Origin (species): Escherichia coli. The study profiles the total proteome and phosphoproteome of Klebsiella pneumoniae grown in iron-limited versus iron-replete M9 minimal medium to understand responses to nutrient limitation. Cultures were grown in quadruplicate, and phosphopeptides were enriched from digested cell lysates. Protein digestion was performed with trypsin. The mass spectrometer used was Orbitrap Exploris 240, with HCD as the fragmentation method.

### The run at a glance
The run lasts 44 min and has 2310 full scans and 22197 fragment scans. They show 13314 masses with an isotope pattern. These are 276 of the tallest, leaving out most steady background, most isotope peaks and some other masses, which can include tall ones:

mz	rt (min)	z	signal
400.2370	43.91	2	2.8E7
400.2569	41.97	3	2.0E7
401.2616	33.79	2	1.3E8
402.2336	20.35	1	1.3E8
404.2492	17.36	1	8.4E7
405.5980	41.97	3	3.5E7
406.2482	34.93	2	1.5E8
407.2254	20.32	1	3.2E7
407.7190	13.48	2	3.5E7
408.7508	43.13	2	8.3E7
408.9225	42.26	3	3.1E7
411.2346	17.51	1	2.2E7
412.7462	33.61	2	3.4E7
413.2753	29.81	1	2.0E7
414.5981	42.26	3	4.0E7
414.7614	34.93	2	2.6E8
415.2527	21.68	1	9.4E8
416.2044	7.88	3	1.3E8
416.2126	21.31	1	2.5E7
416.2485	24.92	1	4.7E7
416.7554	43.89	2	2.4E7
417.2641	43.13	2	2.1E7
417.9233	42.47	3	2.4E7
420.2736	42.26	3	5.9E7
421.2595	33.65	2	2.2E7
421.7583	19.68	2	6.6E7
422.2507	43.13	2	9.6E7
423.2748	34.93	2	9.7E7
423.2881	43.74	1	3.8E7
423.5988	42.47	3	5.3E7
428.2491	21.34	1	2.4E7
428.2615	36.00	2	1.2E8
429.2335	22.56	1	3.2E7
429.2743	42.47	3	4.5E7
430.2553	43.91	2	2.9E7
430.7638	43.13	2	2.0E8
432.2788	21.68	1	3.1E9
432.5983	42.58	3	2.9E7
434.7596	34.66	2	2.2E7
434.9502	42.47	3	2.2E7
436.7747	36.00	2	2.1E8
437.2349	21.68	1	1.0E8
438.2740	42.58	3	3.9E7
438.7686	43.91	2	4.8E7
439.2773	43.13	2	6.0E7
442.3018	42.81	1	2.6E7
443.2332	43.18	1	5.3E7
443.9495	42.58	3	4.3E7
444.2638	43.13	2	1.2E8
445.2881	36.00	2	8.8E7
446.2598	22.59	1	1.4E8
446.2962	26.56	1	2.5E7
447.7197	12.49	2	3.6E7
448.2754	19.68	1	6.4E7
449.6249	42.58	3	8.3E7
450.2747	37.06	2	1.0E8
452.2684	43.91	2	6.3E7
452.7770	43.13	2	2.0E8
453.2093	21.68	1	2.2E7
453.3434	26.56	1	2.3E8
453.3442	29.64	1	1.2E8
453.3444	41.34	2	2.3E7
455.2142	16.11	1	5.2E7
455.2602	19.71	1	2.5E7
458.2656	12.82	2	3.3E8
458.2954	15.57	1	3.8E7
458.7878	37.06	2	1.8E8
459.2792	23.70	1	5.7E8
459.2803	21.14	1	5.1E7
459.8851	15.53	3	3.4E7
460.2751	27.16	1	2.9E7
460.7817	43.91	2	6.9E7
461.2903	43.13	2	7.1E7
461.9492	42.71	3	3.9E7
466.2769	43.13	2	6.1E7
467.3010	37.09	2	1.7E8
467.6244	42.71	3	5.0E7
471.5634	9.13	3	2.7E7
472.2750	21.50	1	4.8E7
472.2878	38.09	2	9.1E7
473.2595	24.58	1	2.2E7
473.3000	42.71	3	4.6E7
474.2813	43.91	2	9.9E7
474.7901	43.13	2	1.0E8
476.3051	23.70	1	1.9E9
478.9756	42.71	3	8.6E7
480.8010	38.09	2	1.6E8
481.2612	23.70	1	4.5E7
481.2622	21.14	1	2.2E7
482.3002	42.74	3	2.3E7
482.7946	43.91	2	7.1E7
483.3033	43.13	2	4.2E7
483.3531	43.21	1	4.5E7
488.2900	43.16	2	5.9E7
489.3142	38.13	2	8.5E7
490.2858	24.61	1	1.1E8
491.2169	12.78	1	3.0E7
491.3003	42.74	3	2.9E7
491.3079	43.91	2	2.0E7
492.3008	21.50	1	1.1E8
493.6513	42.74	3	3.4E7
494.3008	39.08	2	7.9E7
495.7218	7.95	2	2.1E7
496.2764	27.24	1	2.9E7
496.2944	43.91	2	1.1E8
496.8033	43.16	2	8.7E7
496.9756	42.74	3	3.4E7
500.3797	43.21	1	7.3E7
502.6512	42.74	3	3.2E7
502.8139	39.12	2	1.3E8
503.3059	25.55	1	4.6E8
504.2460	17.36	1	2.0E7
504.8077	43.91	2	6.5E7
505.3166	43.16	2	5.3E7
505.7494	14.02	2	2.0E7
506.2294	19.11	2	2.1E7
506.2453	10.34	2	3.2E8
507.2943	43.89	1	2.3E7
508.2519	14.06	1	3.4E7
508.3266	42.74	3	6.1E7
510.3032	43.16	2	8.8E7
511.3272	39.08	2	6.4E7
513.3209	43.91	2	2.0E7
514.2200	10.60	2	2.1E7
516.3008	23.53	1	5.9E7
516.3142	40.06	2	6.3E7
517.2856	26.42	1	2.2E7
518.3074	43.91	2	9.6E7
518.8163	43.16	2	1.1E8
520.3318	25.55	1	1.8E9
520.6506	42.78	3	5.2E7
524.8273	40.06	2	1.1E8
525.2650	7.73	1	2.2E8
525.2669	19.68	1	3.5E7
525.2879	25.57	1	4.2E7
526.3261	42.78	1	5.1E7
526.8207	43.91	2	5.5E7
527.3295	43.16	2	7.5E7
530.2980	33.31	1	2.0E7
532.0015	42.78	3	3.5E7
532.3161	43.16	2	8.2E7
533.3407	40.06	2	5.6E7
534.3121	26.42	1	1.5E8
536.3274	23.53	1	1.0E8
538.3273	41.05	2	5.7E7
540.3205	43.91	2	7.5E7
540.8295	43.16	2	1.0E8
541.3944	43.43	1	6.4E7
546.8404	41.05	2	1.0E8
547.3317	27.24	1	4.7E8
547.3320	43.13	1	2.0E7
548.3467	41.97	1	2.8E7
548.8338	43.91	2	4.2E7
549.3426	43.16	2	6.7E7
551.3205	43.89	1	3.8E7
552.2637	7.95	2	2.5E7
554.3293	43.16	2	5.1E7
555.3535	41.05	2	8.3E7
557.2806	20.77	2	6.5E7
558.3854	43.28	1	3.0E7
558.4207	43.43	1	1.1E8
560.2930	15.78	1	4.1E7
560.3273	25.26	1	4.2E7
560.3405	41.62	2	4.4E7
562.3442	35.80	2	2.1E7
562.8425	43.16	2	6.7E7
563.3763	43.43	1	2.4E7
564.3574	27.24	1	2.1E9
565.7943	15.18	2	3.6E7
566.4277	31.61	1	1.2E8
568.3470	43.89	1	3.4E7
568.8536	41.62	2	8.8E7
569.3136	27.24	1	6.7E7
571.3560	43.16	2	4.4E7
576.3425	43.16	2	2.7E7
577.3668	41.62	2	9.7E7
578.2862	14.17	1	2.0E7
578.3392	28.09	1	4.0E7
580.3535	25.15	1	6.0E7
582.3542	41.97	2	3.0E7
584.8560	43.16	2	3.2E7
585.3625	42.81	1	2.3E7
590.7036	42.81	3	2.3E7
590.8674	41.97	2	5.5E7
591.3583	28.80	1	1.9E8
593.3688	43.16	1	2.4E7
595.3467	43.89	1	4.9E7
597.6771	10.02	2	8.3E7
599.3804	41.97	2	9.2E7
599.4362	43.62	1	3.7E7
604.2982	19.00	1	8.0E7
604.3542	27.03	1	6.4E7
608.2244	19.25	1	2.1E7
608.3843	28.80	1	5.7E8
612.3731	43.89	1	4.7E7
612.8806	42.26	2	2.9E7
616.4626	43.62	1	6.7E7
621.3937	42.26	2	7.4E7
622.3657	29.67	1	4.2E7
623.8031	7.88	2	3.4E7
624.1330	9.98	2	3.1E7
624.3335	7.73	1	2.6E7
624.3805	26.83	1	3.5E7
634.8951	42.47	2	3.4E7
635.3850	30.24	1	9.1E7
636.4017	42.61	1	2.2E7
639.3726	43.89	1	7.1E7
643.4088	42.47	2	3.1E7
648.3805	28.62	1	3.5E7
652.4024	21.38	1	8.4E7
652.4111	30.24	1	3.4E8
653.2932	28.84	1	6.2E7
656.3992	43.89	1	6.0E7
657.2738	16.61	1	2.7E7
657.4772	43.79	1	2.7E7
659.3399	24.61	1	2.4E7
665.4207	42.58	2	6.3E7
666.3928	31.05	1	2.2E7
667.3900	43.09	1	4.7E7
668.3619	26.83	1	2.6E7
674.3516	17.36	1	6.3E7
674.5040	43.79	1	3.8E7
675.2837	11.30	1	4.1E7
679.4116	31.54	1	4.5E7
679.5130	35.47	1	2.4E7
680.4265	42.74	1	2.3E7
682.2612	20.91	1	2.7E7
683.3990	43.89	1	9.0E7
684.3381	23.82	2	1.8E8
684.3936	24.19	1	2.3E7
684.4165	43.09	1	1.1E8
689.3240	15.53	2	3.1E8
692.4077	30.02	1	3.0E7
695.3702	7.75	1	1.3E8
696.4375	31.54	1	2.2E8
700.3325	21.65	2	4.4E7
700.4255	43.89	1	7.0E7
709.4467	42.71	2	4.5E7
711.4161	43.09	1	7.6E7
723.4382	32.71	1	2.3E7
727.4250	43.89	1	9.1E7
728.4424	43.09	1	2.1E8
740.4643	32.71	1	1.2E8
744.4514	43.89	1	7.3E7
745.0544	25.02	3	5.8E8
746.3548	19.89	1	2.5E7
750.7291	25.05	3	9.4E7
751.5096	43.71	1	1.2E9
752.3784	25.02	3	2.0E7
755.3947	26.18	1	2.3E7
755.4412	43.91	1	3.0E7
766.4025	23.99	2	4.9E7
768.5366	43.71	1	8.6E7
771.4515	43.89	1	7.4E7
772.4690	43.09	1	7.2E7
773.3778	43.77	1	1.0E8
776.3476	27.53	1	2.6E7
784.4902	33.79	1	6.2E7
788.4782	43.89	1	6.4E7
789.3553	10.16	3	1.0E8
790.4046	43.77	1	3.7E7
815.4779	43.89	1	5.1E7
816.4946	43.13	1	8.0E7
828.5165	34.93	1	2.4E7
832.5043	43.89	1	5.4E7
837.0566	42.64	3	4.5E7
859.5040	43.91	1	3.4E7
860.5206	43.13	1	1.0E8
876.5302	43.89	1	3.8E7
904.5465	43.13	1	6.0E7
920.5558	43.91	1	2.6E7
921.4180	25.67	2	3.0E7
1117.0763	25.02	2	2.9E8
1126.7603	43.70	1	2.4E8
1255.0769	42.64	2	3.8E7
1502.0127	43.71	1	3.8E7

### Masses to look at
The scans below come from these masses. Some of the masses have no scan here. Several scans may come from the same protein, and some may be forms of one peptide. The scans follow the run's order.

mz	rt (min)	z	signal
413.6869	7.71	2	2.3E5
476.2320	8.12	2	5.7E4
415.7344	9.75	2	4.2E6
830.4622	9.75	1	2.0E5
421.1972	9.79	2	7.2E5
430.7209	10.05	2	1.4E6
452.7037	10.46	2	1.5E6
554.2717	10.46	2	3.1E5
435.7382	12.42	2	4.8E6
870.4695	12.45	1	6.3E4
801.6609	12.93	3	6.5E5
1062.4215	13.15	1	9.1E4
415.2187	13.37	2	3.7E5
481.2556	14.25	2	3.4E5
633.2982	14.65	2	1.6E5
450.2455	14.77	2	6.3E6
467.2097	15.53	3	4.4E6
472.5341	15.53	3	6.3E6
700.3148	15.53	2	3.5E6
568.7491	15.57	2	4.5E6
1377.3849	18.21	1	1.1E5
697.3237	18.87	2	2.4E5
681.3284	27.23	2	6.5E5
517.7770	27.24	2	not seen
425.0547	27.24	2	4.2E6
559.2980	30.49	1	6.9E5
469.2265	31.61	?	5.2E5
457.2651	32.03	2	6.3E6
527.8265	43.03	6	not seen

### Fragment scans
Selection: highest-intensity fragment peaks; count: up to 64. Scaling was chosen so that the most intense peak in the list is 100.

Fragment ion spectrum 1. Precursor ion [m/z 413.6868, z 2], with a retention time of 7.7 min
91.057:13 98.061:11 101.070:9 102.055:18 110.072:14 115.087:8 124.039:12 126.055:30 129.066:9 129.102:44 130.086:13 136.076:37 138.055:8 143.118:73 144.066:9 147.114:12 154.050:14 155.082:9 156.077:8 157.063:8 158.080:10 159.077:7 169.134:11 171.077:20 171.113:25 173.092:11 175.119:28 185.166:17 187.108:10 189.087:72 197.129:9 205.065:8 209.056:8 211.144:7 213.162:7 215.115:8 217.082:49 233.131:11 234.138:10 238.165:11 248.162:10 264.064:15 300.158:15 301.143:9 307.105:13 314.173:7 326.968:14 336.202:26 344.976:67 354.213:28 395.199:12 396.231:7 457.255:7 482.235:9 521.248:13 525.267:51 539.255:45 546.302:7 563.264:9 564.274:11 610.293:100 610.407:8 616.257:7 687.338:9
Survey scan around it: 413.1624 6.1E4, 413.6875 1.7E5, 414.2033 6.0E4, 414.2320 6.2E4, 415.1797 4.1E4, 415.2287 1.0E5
Matched peaks:
610.293 → y6
189.087 → a2
217.082 → b2
539.255 → y5
136.076 → immonium Y
175.119 → y1
102.055 → immonium E
521.248 → y5-H2O
395.199 → y3
482.235 → y4
215.115 → y2-NH3
Match: SEAGSYGR
Est. probability: 99%

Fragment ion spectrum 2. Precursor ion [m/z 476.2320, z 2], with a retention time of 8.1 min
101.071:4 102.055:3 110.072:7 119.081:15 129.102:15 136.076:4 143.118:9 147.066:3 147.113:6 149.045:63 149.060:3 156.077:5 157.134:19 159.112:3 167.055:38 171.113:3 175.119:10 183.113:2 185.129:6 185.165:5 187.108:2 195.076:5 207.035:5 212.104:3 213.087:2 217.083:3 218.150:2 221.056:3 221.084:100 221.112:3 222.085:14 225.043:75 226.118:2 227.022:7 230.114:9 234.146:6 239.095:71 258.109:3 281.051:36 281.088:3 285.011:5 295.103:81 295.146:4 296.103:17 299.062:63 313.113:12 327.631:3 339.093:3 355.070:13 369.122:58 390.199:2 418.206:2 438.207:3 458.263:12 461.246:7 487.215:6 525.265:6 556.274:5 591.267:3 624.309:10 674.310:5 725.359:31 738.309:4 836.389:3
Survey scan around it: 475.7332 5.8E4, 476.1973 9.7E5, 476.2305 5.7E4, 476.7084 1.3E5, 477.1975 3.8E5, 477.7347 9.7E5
Matched peaks: nothing assigned
Match: no reliable match

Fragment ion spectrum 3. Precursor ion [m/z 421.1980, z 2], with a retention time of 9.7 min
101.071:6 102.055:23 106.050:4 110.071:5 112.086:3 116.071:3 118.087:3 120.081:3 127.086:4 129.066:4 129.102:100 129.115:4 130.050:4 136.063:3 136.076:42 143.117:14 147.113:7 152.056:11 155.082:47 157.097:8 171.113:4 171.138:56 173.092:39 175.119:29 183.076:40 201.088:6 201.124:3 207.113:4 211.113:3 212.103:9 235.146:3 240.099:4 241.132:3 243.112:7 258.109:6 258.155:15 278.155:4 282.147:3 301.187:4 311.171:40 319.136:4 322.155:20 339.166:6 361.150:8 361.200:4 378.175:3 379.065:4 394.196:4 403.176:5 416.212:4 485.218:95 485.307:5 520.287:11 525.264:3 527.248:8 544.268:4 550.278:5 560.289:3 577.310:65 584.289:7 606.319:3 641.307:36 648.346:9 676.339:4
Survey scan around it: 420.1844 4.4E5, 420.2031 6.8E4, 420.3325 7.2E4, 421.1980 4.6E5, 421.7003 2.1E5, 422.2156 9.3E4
Matched peaks:
485.218 → y3
577.310 → y5-CH4SO
136.076 → immonium Y
183.076 → b2-H2O
173.092 → a2
641.307 → y5
175.119 → y1
102.055 → a1
322.155 → y2
258.155 → y2-CH4SO
520.287 → y4-CH4SO
648.346 → y6-CH4SO
584.289 → y4
201.088 → b2
339.166 → b4-H2O
258.109 → b3
240.099 → b3-H2O
129.115 → immonium R
112.086 → immonium R-NH3
Match: EAGVYM[Oxidation]R
Est. probability: 99%

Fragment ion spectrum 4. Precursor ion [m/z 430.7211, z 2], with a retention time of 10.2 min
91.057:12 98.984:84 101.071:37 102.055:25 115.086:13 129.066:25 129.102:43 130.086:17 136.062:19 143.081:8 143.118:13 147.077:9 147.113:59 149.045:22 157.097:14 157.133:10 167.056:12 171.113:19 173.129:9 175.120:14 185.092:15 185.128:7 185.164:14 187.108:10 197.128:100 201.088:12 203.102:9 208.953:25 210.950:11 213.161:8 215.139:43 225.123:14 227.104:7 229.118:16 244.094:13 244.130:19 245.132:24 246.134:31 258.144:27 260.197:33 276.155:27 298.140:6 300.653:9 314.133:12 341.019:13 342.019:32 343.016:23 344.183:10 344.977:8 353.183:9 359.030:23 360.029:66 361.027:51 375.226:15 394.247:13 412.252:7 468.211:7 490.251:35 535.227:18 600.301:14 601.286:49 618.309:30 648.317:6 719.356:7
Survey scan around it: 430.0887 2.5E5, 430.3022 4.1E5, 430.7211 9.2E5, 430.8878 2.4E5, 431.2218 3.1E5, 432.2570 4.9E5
Matched peaks:
147.113 → y1
601.286 → y5-NH3
215.139 → a2
129.102 → y1-H2O
101.071 → immonium Q
490.251 → y4
618.309 → y5
258.144 → y2-H2O
276.155 → y2
102.055 → a1
130.086 → y1-NH3
375.226 → y3
225.123 → b2-H2O
600.301 → y5-H2O
353.183 → b3-H2O
300.653 → y5-H2O++
468.211 → b4-H2O
Match: EIQDVEK
Est. probability: 99%

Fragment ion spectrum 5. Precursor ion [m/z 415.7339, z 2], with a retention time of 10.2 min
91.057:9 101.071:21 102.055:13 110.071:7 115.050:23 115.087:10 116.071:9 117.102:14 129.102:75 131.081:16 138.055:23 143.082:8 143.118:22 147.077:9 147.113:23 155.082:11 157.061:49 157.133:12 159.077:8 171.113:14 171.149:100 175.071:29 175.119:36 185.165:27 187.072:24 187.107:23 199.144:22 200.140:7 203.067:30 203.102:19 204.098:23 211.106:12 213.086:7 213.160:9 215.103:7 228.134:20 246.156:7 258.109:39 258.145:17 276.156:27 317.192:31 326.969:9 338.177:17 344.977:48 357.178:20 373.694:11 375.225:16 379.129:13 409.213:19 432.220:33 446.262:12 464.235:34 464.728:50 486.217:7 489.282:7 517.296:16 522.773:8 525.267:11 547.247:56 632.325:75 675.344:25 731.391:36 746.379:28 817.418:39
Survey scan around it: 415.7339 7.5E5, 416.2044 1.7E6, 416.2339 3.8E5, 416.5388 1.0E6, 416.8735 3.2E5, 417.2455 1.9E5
Matched peaks:
171.149 → a2
632.325 → y6
129.102 → y1-H2O
258.109 → internal-DAA
731.391 → y7
276.156 → y2
147.113 → y1
199.144 → b2
357.178 → internal-VDAA
258.145 → y2-H2O
375.225 → y3
517.296 → y5
102.055 → immonium E
446.262 → y4
Match: VVDAAVEK
Est. probability: 99%
Probably mixed in: SDVQAAKDDAAR [z=3] - y1 175.119, b2 203.067, y2 246.156, y3 317.192, y4 432.220, y5 547.247, y6 675.344, y7 746.379, y8 817.418

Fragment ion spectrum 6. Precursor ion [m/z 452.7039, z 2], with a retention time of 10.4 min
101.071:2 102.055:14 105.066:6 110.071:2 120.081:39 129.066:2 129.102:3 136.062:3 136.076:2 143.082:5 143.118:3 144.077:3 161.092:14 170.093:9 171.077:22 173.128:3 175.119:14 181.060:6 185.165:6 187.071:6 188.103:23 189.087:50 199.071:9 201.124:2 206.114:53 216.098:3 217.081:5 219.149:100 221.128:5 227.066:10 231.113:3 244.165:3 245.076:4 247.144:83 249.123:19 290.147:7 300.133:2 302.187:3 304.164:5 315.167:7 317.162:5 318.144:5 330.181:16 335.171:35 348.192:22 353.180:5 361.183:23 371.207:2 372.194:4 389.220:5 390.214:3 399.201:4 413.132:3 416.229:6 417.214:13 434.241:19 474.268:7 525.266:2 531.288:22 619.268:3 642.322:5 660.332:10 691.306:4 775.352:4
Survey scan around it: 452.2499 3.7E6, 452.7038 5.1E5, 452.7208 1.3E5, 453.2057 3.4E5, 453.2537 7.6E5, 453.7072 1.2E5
Matched peaks:
361.183 → y3
531.288 → y5
175.119 → y1
102.055 → a1
227.066 → b2-H2O
660.332 → y6
290.147 → y2
474.268 → y4
642.322 → y6-H2O
217.081 → a2
245.076 → b2
775.352 → y7
413.132 → b4-H2O
Match: EDEGLADR
Est. probability: 99%

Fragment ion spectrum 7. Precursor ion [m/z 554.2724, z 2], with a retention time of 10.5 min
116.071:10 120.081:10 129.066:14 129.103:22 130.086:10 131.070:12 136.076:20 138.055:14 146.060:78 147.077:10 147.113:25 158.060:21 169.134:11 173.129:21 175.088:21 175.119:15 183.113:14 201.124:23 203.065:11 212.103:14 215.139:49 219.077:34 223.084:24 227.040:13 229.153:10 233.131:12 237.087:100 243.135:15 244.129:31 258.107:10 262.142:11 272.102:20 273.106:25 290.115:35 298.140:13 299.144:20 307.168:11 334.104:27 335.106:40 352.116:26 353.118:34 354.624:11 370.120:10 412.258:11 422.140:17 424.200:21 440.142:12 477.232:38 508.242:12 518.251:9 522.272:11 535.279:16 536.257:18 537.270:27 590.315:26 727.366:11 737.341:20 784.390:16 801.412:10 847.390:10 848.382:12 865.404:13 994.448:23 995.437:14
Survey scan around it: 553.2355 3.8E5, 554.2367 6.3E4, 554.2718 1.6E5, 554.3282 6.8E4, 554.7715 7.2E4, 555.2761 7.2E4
Matched peaks:
215.139 → a2
477.232 → y4
244.129 → y2-H2O
590.315 → y5
147.113 → y1
994.448 → y8
129.103 → y1-H2O
424.200 → y7-H2O++
737.341 → y6
243.135 → b2
865.404 → y7
848.382 → y7-NH3
262.142 → y2
522.272 → prec-CH4SO++
847.390 → y7-H2O
130.086 → y1-NH3
801.412 → y7-CH4SO
Match: IEQM[Oxidation]LSQDK
Est. probability: 99%

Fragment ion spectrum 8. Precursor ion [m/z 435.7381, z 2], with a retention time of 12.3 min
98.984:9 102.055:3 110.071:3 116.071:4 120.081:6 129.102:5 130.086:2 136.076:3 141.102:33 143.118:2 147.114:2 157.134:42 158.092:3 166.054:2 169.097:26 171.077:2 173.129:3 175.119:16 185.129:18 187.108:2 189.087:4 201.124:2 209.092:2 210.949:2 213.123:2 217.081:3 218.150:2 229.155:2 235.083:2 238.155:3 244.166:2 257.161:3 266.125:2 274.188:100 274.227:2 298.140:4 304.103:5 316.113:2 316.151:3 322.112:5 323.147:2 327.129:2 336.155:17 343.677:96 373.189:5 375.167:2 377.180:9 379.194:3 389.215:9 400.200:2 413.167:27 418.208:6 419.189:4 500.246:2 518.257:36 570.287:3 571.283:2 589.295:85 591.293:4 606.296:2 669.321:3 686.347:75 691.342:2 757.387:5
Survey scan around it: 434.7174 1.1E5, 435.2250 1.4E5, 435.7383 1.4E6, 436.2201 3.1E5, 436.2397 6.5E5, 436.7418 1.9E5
Matched peaks:
274.188 → y2
343.677 → y6++
589.295 → y5
686.347 → y6
157.134 → a2
518.257 → y4
141.102 → internal-AP-CO
413.167 → internal-PAED
169.097 → internal-AP
185.129 → b2
175.119 → y1
389.215 → y3
757.387 → y7
298.140 → internal-PAE
102.055 → immonium E
379.194 → y7++
669.321 → y6-NH3
257.161 → y2-NH3
158.092 → y1-NH3
316.113 → internal-AED
571.283 → y5-H2O
500.246 → y4-H2O
Match: LAPAEDVR
Est. probability: 99%

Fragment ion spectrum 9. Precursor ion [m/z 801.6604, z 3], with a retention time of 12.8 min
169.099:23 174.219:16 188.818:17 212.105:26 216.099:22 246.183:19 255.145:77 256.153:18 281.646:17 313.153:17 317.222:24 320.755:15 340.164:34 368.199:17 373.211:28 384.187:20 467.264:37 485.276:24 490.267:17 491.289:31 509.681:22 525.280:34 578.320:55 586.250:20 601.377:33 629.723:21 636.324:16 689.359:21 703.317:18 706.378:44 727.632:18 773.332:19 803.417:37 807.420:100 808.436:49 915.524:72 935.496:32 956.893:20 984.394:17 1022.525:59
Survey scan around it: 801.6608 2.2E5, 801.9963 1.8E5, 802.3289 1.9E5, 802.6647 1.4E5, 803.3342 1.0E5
Matched peaks: nothing assigned
Match: no confident match

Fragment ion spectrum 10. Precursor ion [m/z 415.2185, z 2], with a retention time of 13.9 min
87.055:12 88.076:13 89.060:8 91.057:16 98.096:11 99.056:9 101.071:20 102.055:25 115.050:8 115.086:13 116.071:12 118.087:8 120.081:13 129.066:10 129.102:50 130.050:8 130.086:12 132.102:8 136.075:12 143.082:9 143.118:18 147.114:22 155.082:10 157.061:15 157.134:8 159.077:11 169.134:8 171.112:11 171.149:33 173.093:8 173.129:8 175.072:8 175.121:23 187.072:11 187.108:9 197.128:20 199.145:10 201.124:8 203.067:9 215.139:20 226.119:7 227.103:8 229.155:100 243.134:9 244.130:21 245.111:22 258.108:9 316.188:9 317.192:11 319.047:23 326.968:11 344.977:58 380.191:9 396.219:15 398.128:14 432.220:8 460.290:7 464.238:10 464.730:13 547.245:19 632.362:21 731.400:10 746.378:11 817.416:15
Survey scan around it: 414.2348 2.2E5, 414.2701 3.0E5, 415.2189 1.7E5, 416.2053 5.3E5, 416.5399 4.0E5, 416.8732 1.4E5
Matched peaks: nothing assigned
Match: no reliable match
A peptide near this m/z would explain some peaks: SDVQAAKDDAAR [z=3] - b2 203.067, y3 317.192, y4 432.220, y5 547.245, y7 746.378, y8 817.416

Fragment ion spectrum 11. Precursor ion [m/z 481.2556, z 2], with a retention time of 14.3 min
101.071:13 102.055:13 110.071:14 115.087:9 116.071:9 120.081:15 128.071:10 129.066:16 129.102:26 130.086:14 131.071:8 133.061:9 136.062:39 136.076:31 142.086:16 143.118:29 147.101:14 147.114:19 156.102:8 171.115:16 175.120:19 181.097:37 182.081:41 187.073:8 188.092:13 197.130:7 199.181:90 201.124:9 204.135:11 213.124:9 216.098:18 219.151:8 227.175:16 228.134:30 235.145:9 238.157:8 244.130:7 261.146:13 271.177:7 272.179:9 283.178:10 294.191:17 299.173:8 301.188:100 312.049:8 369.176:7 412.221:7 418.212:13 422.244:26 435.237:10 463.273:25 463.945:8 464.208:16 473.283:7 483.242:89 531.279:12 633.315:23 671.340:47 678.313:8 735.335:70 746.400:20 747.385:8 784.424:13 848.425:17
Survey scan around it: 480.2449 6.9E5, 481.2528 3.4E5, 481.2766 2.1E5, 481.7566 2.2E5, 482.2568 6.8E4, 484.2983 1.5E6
Matched peaks:
301.188 → y3
199.181 → a2
735.335 → y7
671.340 → y7-CH4SO
129.102 → y1-H2O
147.114 → y1
848.425 → y8
227.175 → b2
130.086 → y1-NH3
784.424 → y8-CH4SO
102.055 → immonium E
531.279 → y5
204.135 → y2
283.178 → y3-H2O
678.313 → y6
412.221 → y4-H2O
Match: LLGM[Oxidation]TEPGK
Est. probability: 99%

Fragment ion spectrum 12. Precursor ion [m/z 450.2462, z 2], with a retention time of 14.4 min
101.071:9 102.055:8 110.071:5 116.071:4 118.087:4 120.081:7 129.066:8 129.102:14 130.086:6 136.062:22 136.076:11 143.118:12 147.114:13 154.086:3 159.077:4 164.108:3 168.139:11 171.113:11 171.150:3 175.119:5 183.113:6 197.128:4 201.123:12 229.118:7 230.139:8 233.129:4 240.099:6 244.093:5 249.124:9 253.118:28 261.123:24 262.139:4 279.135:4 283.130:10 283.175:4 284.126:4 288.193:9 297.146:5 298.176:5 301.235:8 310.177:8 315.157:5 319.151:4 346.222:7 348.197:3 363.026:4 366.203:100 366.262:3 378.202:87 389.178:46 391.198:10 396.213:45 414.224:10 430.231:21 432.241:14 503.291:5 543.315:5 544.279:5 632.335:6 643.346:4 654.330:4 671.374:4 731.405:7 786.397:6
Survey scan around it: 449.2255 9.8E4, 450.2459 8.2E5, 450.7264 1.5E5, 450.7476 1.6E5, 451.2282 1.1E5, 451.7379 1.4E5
Matched peaks:
430.231 → y4
129.102 → y1-H2O
147.114 → y1
201.123 → a2
101.071 → immonium Q
229.118 → b2
130.086 → y1-NH3
786.397 → y7
543.315 → y5
262.139 → y2
671.374 → y6
Match: LDQLPADK
Est. probability: 90%

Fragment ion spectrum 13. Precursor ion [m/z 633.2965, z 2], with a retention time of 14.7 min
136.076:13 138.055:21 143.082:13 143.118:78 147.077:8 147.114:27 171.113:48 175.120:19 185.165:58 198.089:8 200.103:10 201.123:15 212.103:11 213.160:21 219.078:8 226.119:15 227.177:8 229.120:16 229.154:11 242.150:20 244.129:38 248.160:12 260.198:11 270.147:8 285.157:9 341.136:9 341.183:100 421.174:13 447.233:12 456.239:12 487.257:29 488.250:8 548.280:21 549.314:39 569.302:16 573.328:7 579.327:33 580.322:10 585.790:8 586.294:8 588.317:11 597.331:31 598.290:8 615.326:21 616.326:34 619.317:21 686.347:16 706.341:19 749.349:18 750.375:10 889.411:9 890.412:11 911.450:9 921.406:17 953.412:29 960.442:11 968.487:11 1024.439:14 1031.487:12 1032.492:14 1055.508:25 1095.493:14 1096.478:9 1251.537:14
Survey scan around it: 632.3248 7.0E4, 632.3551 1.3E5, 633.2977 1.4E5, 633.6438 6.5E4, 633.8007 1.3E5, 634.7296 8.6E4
Matched peaks:
143.118 → a2
171.113 → b2
953.412 → y8
147.114 → y1
619.317 → y5
242.150 → b3
1024.439 → y9
1095.493 → y10
1032.492 → y10-CH4SO M+1
1031.487 → y10-CH4SO
260.198 → y2
200.103 → internal-AAG
889.411 → y8-CH4SO
Match: AVAAGM[Dioxidation]NPM[Oxidation]DLK
Est. probability: 80%
Competing matches: AVAAGM[Dioxidation]NP[Oxidation]MDLK 5%
Positional isomers that this scan does not fully resolve.

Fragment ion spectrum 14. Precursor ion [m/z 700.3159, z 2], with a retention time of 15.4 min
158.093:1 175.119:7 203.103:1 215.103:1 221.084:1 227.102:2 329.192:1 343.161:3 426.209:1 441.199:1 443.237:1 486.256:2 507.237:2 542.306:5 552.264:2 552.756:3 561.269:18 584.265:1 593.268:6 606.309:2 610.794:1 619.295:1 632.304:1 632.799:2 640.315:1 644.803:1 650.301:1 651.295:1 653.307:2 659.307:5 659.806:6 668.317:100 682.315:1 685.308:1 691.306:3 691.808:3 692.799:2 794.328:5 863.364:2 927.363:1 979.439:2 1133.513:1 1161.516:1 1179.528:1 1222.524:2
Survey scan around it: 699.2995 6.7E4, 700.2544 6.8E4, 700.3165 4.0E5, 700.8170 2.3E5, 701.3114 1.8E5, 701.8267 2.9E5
Matched peaks:
668.317 → prec-CH4SO++
561.269 → y10-CH4SO++
175.119 → y1
593.268 → y10++
794.328 → b7
542.306 → y5-CH4SO
691.808 → prec-NH3++
691.306 → prec-H2O++
343.161 → b3
606.309 → y5
507.237 → y4
443.237 → y4-CH4SO
1161.516 → b11-CH4SO
584.265 → y10-H2O++
158.093 → y1-NH3
329.192 → y3-CH4SO
215.103 → b2
927.363 → y8-NH3
Match: VDQLSNDVNAM[Oxidation]R plus a sodium ion in place of a proton (+21.982 Da), site not determined
Est. probability: 40%

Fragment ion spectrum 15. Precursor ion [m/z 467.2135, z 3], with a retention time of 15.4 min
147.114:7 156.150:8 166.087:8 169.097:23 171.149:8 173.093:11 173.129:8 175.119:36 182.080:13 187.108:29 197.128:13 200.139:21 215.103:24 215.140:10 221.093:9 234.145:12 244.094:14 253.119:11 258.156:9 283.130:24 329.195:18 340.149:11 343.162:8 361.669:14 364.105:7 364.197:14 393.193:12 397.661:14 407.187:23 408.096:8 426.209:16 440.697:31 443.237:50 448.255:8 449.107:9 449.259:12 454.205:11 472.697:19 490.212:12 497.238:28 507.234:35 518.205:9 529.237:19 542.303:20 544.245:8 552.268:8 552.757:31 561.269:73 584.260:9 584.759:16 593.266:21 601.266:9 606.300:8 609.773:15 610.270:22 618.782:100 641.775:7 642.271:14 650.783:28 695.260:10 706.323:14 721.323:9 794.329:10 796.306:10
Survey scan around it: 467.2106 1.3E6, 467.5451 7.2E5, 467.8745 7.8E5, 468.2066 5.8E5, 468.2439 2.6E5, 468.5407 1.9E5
Matched peaks:
618.782 → y11-CH4SO++
561.269 → y10-CH4SO++
443.237 → y4-CH4SO
175.119 → y1
507.234 → y4
440.697 → y8-CH4SO++
187.108 → a2
650.783 → y11++
497.238 → y9-CH4SO++
215.103 → b2
593.266 → y10++
542.303 → y5-CH4SO
529.237 → y9++
472.697 → y8++
329.195 → y3-CH4SO
584.759 → y10-NH3++
642.271 → y11-NH3++
393.193 → y3
490.212 → y4-NH3
794.329 → b7
258.156 → y2-CH4SO
584.260 → y10-H2O++
343.162 → b3
606.300 → y5
641.775 → y11-H2O++
Match: VDQLSNDVNAM[Oxidation]R and a sodium ion in place of a proton (+21.982 Da), position not fixed by the fragments
Est. probability: 90%

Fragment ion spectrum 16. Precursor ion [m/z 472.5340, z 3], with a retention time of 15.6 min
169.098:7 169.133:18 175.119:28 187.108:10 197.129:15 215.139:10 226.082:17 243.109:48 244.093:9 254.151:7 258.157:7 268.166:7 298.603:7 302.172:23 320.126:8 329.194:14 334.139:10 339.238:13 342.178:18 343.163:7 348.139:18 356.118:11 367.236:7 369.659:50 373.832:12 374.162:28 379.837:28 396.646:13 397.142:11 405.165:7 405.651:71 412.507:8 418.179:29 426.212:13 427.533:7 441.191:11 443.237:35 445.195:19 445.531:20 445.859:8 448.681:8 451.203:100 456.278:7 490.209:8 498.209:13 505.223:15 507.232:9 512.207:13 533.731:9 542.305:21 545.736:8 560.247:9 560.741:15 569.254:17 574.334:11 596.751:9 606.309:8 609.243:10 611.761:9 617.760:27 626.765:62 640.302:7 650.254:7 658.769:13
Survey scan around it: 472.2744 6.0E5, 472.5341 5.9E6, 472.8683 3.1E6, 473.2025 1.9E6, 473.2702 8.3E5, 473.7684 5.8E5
Matched peaks:
451.203 → prec-CH4SO+++
626.765 → y11-CH4SO++
443.237 → y4-CH4SO
175.119 → y1
542.305 → y5-CH4SO
329.194 → y3-CH4SO
658.769 → y11++
187.108 → a2
507.232 → y4
606.309 → y5
490.209 → y4-NH3
640.302 → b6-NH3
343.163 → b3
258.157 → y2-CH4SO
650.254 → y11-NH3++
Match: VDQLSNDVNAM[Oxidation]R with a calcium ion in place of two protons (+37.947 Da); the site is not settled
Est. probability: 40%

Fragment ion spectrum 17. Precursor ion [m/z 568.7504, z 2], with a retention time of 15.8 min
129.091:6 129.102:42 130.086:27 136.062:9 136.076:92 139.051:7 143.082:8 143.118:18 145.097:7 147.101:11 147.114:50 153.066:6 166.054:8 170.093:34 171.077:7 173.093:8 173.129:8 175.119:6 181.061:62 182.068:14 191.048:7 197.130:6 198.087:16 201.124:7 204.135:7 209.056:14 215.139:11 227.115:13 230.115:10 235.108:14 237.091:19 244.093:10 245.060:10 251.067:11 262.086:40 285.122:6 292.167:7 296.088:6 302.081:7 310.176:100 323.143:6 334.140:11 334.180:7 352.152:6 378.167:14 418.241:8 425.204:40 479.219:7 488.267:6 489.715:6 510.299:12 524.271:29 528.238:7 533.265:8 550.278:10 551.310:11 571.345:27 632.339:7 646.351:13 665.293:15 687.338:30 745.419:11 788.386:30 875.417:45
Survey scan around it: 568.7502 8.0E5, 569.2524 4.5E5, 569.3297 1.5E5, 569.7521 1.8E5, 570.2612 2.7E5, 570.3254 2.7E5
Matched peaks:
310.176 → y2
136.076 → immonium Y
147.114 → y1
875.417 → y7
129.102 → y1-H2O
425.204 → y3
262.086 → b2
687.338 → y5
788.386 → y6
524.271 → y4
130.086 → y1-NH3
198.087 → b2-CH4SO
378.167 → internal-YVD
334.140 → internal-STY-H2O
245.060 → b2-NH3
292.167 → y2-H2O
479.219 → internal-TYVD
285.122 → b3-CH4SO
352.152 → internal-STY
Match: NM[Oxidation]STYVDYK
Est. probability: 99%
Probably mixed in: AGDM[Oxidation]VIDGSVR [z=2] - y1 175.119, b3 244.093, y4 418.241, y6 646.351, y7 745.419

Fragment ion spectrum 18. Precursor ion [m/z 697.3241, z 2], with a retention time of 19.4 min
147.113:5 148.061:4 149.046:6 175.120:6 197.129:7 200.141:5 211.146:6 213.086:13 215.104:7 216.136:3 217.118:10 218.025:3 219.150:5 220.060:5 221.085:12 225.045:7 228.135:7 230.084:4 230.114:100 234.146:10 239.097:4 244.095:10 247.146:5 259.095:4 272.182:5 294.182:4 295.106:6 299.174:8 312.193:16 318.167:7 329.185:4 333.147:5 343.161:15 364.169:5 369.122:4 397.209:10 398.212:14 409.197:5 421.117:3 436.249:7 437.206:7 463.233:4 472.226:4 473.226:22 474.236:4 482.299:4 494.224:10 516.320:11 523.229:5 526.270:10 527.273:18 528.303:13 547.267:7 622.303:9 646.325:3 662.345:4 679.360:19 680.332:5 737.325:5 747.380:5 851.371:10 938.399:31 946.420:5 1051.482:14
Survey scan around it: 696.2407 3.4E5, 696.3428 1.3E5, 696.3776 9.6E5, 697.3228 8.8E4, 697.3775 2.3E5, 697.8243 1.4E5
Compared with scan 15, this peptide measures about 5.99 Da lighter. Shared peaks include that scan's b2, b3 and y1.
Matched peaks:
938.399 → y8
343.161 → b3
1051.482 → y9
851.371 → y7
622.303 → y5
215.104 → b2
175.120 → y1
523.229 → y4
737.325 → y6
Match: VDQLSNDVNAM[Dioxidation]R
Est. probability: 85%

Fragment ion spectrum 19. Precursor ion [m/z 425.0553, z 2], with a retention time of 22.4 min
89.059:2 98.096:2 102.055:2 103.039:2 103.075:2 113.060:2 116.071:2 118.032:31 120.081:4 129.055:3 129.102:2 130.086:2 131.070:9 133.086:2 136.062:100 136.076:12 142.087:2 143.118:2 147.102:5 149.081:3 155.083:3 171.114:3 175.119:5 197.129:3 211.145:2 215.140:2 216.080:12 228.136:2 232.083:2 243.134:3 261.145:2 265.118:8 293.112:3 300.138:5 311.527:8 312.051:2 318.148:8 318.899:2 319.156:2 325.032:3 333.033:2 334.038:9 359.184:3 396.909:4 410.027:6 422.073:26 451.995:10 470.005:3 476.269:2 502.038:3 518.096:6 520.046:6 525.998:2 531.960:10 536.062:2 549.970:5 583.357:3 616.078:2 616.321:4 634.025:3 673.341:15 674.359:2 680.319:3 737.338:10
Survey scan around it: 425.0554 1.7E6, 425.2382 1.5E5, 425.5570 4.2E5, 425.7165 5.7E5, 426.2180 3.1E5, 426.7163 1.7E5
Matched peaks: nothing assigned
Match: unassigned

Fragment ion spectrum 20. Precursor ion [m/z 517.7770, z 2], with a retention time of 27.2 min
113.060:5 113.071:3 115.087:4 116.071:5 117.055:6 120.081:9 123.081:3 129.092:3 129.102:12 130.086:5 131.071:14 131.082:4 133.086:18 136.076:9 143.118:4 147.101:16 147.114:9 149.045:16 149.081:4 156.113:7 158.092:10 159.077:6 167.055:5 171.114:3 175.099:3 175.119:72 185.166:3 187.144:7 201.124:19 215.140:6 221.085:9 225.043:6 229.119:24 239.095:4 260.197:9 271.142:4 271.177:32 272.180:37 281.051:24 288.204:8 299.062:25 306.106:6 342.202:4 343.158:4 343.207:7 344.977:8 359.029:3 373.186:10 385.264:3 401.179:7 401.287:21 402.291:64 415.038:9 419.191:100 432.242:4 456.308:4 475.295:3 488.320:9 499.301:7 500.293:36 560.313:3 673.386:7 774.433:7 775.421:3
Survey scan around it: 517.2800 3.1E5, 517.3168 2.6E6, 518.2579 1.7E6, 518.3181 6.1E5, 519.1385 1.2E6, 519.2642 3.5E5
Matched peaks: nothing assigned
Match: unknown

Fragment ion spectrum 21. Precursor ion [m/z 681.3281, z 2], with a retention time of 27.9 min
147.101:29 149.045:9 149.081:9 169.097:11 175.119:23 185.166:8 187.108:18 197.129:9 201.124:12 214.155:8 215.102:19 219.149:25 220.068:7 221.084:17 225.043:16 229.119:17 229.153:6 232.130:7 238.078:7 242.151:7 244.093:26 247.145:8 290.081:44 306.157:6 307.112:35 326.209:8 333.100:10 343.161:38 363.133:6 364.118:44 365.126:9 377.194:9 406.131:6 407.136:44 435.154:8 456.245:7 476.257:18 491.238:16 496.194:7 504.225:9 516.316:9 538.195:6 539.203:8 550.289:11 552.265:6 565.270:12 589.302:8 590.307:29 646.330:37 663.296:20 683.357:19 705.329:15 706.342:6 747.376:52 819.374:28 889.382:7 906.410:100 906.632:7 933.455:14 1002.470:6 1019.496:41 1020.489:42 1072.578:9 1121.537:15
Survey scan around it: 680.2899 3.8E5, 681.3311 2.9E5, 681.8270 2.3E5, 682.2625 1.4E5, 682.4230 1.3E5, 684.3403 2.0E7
Compared with scan 18, this peptide measures about 31.99 Da lighter. Shared peaks include scan 18's b2, b3 and y1. Moved by the same mass: that scan's y4 to 491.238, y5 to 590.307, y6 to 705.329, y7 to 819.374, y8 to 906.410.
Matched peaks:
906.410 → y8
1019.496 → y9
343.161 → b3
590.307 → y5
819.374 → y7
175.119 → y1
215.102 → b2
187.108 → a2
491.238 → y4
705.329 → y6
565.270 → y10-H2O++
377.194 → y3
889.382 → y8-NH3
456.245 → b4
306.157 → y2
1002.470 → y9-NH3
Match: VDQLSNDVNAMR
Est. probability: 99%

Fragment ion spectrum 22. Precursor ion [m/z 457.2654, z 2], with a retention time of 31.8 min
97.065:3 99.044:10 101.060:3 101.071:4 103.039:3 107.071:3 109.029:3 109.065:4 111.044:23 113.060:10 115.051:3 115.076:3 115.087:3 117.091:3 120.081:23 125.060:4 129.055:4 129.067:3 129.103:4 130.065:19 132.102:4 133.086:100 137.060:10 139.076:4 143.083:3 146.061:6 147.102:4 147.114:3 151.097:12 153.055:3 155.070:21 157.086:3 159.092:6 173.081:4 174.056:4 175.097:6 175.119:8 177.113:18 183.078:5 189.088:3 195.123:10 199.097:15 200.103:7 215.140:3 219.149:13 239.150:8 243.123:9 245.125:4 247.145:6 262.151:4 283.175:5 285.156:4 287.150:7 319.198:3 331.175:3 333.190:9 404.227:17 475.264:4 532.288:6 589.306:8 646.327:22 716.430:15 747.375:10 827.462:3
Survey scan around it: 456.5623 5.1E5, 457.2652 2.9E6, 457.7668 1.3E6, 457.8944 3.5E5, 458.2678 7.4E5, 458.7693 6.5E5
Matched peaks: nothing assigned
Match: not identified
A peptide near this m/z would explain some peaks: VFTSWTGGGAAASR [z=3] - y1 175.119, b2 247.145, y2 262.151, y3 333.190, y4 404.227, y5 475.264, y6 532.288, y7 589.306, y8 646.327, y9 747.375

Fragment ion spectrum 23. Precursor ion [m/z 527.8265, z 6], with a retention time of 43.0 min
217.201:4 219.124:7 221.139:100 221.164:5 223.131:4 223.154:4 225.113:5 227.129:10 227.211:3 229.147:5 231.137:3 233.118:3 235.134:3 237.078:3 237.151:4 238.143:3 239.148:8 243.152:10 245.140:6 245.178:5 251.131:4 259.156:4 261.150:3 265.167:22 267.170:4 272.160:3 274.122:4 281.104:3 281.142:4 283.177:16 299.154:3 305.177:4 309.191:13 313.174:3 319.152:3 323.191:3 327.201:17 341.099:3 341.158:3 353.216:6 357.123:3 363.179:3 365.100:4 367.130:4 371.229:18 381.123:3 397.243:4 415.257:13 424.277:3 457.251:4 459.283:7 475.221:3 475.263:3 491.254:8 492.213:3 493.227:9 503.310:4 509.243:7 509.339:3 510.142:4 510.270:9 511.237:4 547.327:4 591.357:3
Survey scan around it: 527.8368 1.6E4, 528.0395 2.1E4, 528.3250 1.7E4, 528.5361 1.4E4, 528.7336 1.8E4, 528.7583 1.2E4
Matched peaks: nothing assigned
Match: no reliable match

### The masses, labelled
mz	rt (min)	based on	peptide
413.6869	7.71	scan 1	SEAGSYGR
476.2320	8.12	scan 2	not assigned
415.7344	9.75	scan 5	VVDAAVEK
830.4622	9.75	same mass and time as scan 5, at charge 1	VVDAAVEK
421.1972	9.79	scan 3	EAGVYM[Oxidation]R
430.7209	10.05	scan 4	EIQDVEK
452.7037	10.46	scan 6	EDEGLADR
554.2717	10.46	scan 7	IEQM[Oxidation]LSQDK
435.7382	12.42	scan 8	LAPAEDVR
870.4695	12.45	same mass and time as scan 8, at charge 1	LAPAEDVR
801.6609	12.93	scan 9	not assigned
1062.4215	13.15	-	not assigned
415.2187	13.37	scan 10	not assigned
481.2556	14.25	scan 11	LLGM[Oxidation]TEPGK
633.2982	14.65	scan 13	AVAAGM[Dioxidation]NPM[Oxidation]DLK (site uncertain)
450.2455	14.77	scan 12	LDQLPADK
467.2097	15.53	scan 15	VDQLSNDVNAM[Oxidation]R plus a sodium ion in place of a proton (+21.982 Da), site not determined
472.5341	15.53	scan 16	VDQLSNDVNAM[Oxidation]R and a calcium ion in place of two protons (+37.947 Da), position not fixed by the fragments (only a guess)
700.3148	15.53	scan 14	VDQLSNDVNAM[Oxidation]R plus a sodium ion in place of a proton (+21.982 Da), site not determined (only a guess)
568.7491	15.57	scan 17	NM[Oxidation]STYVDYK
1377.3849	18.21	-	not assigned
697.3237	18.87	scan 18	VDQLSNDVNAM[Dioxidation]R
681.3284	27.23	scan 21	VDQLSNDVNAMR
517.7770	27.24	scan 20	not assigned
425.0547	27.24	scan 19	not assigned
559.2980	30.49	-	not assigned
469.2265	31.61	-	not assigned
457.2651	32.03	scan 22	not assigned
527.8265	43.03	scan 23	not assigned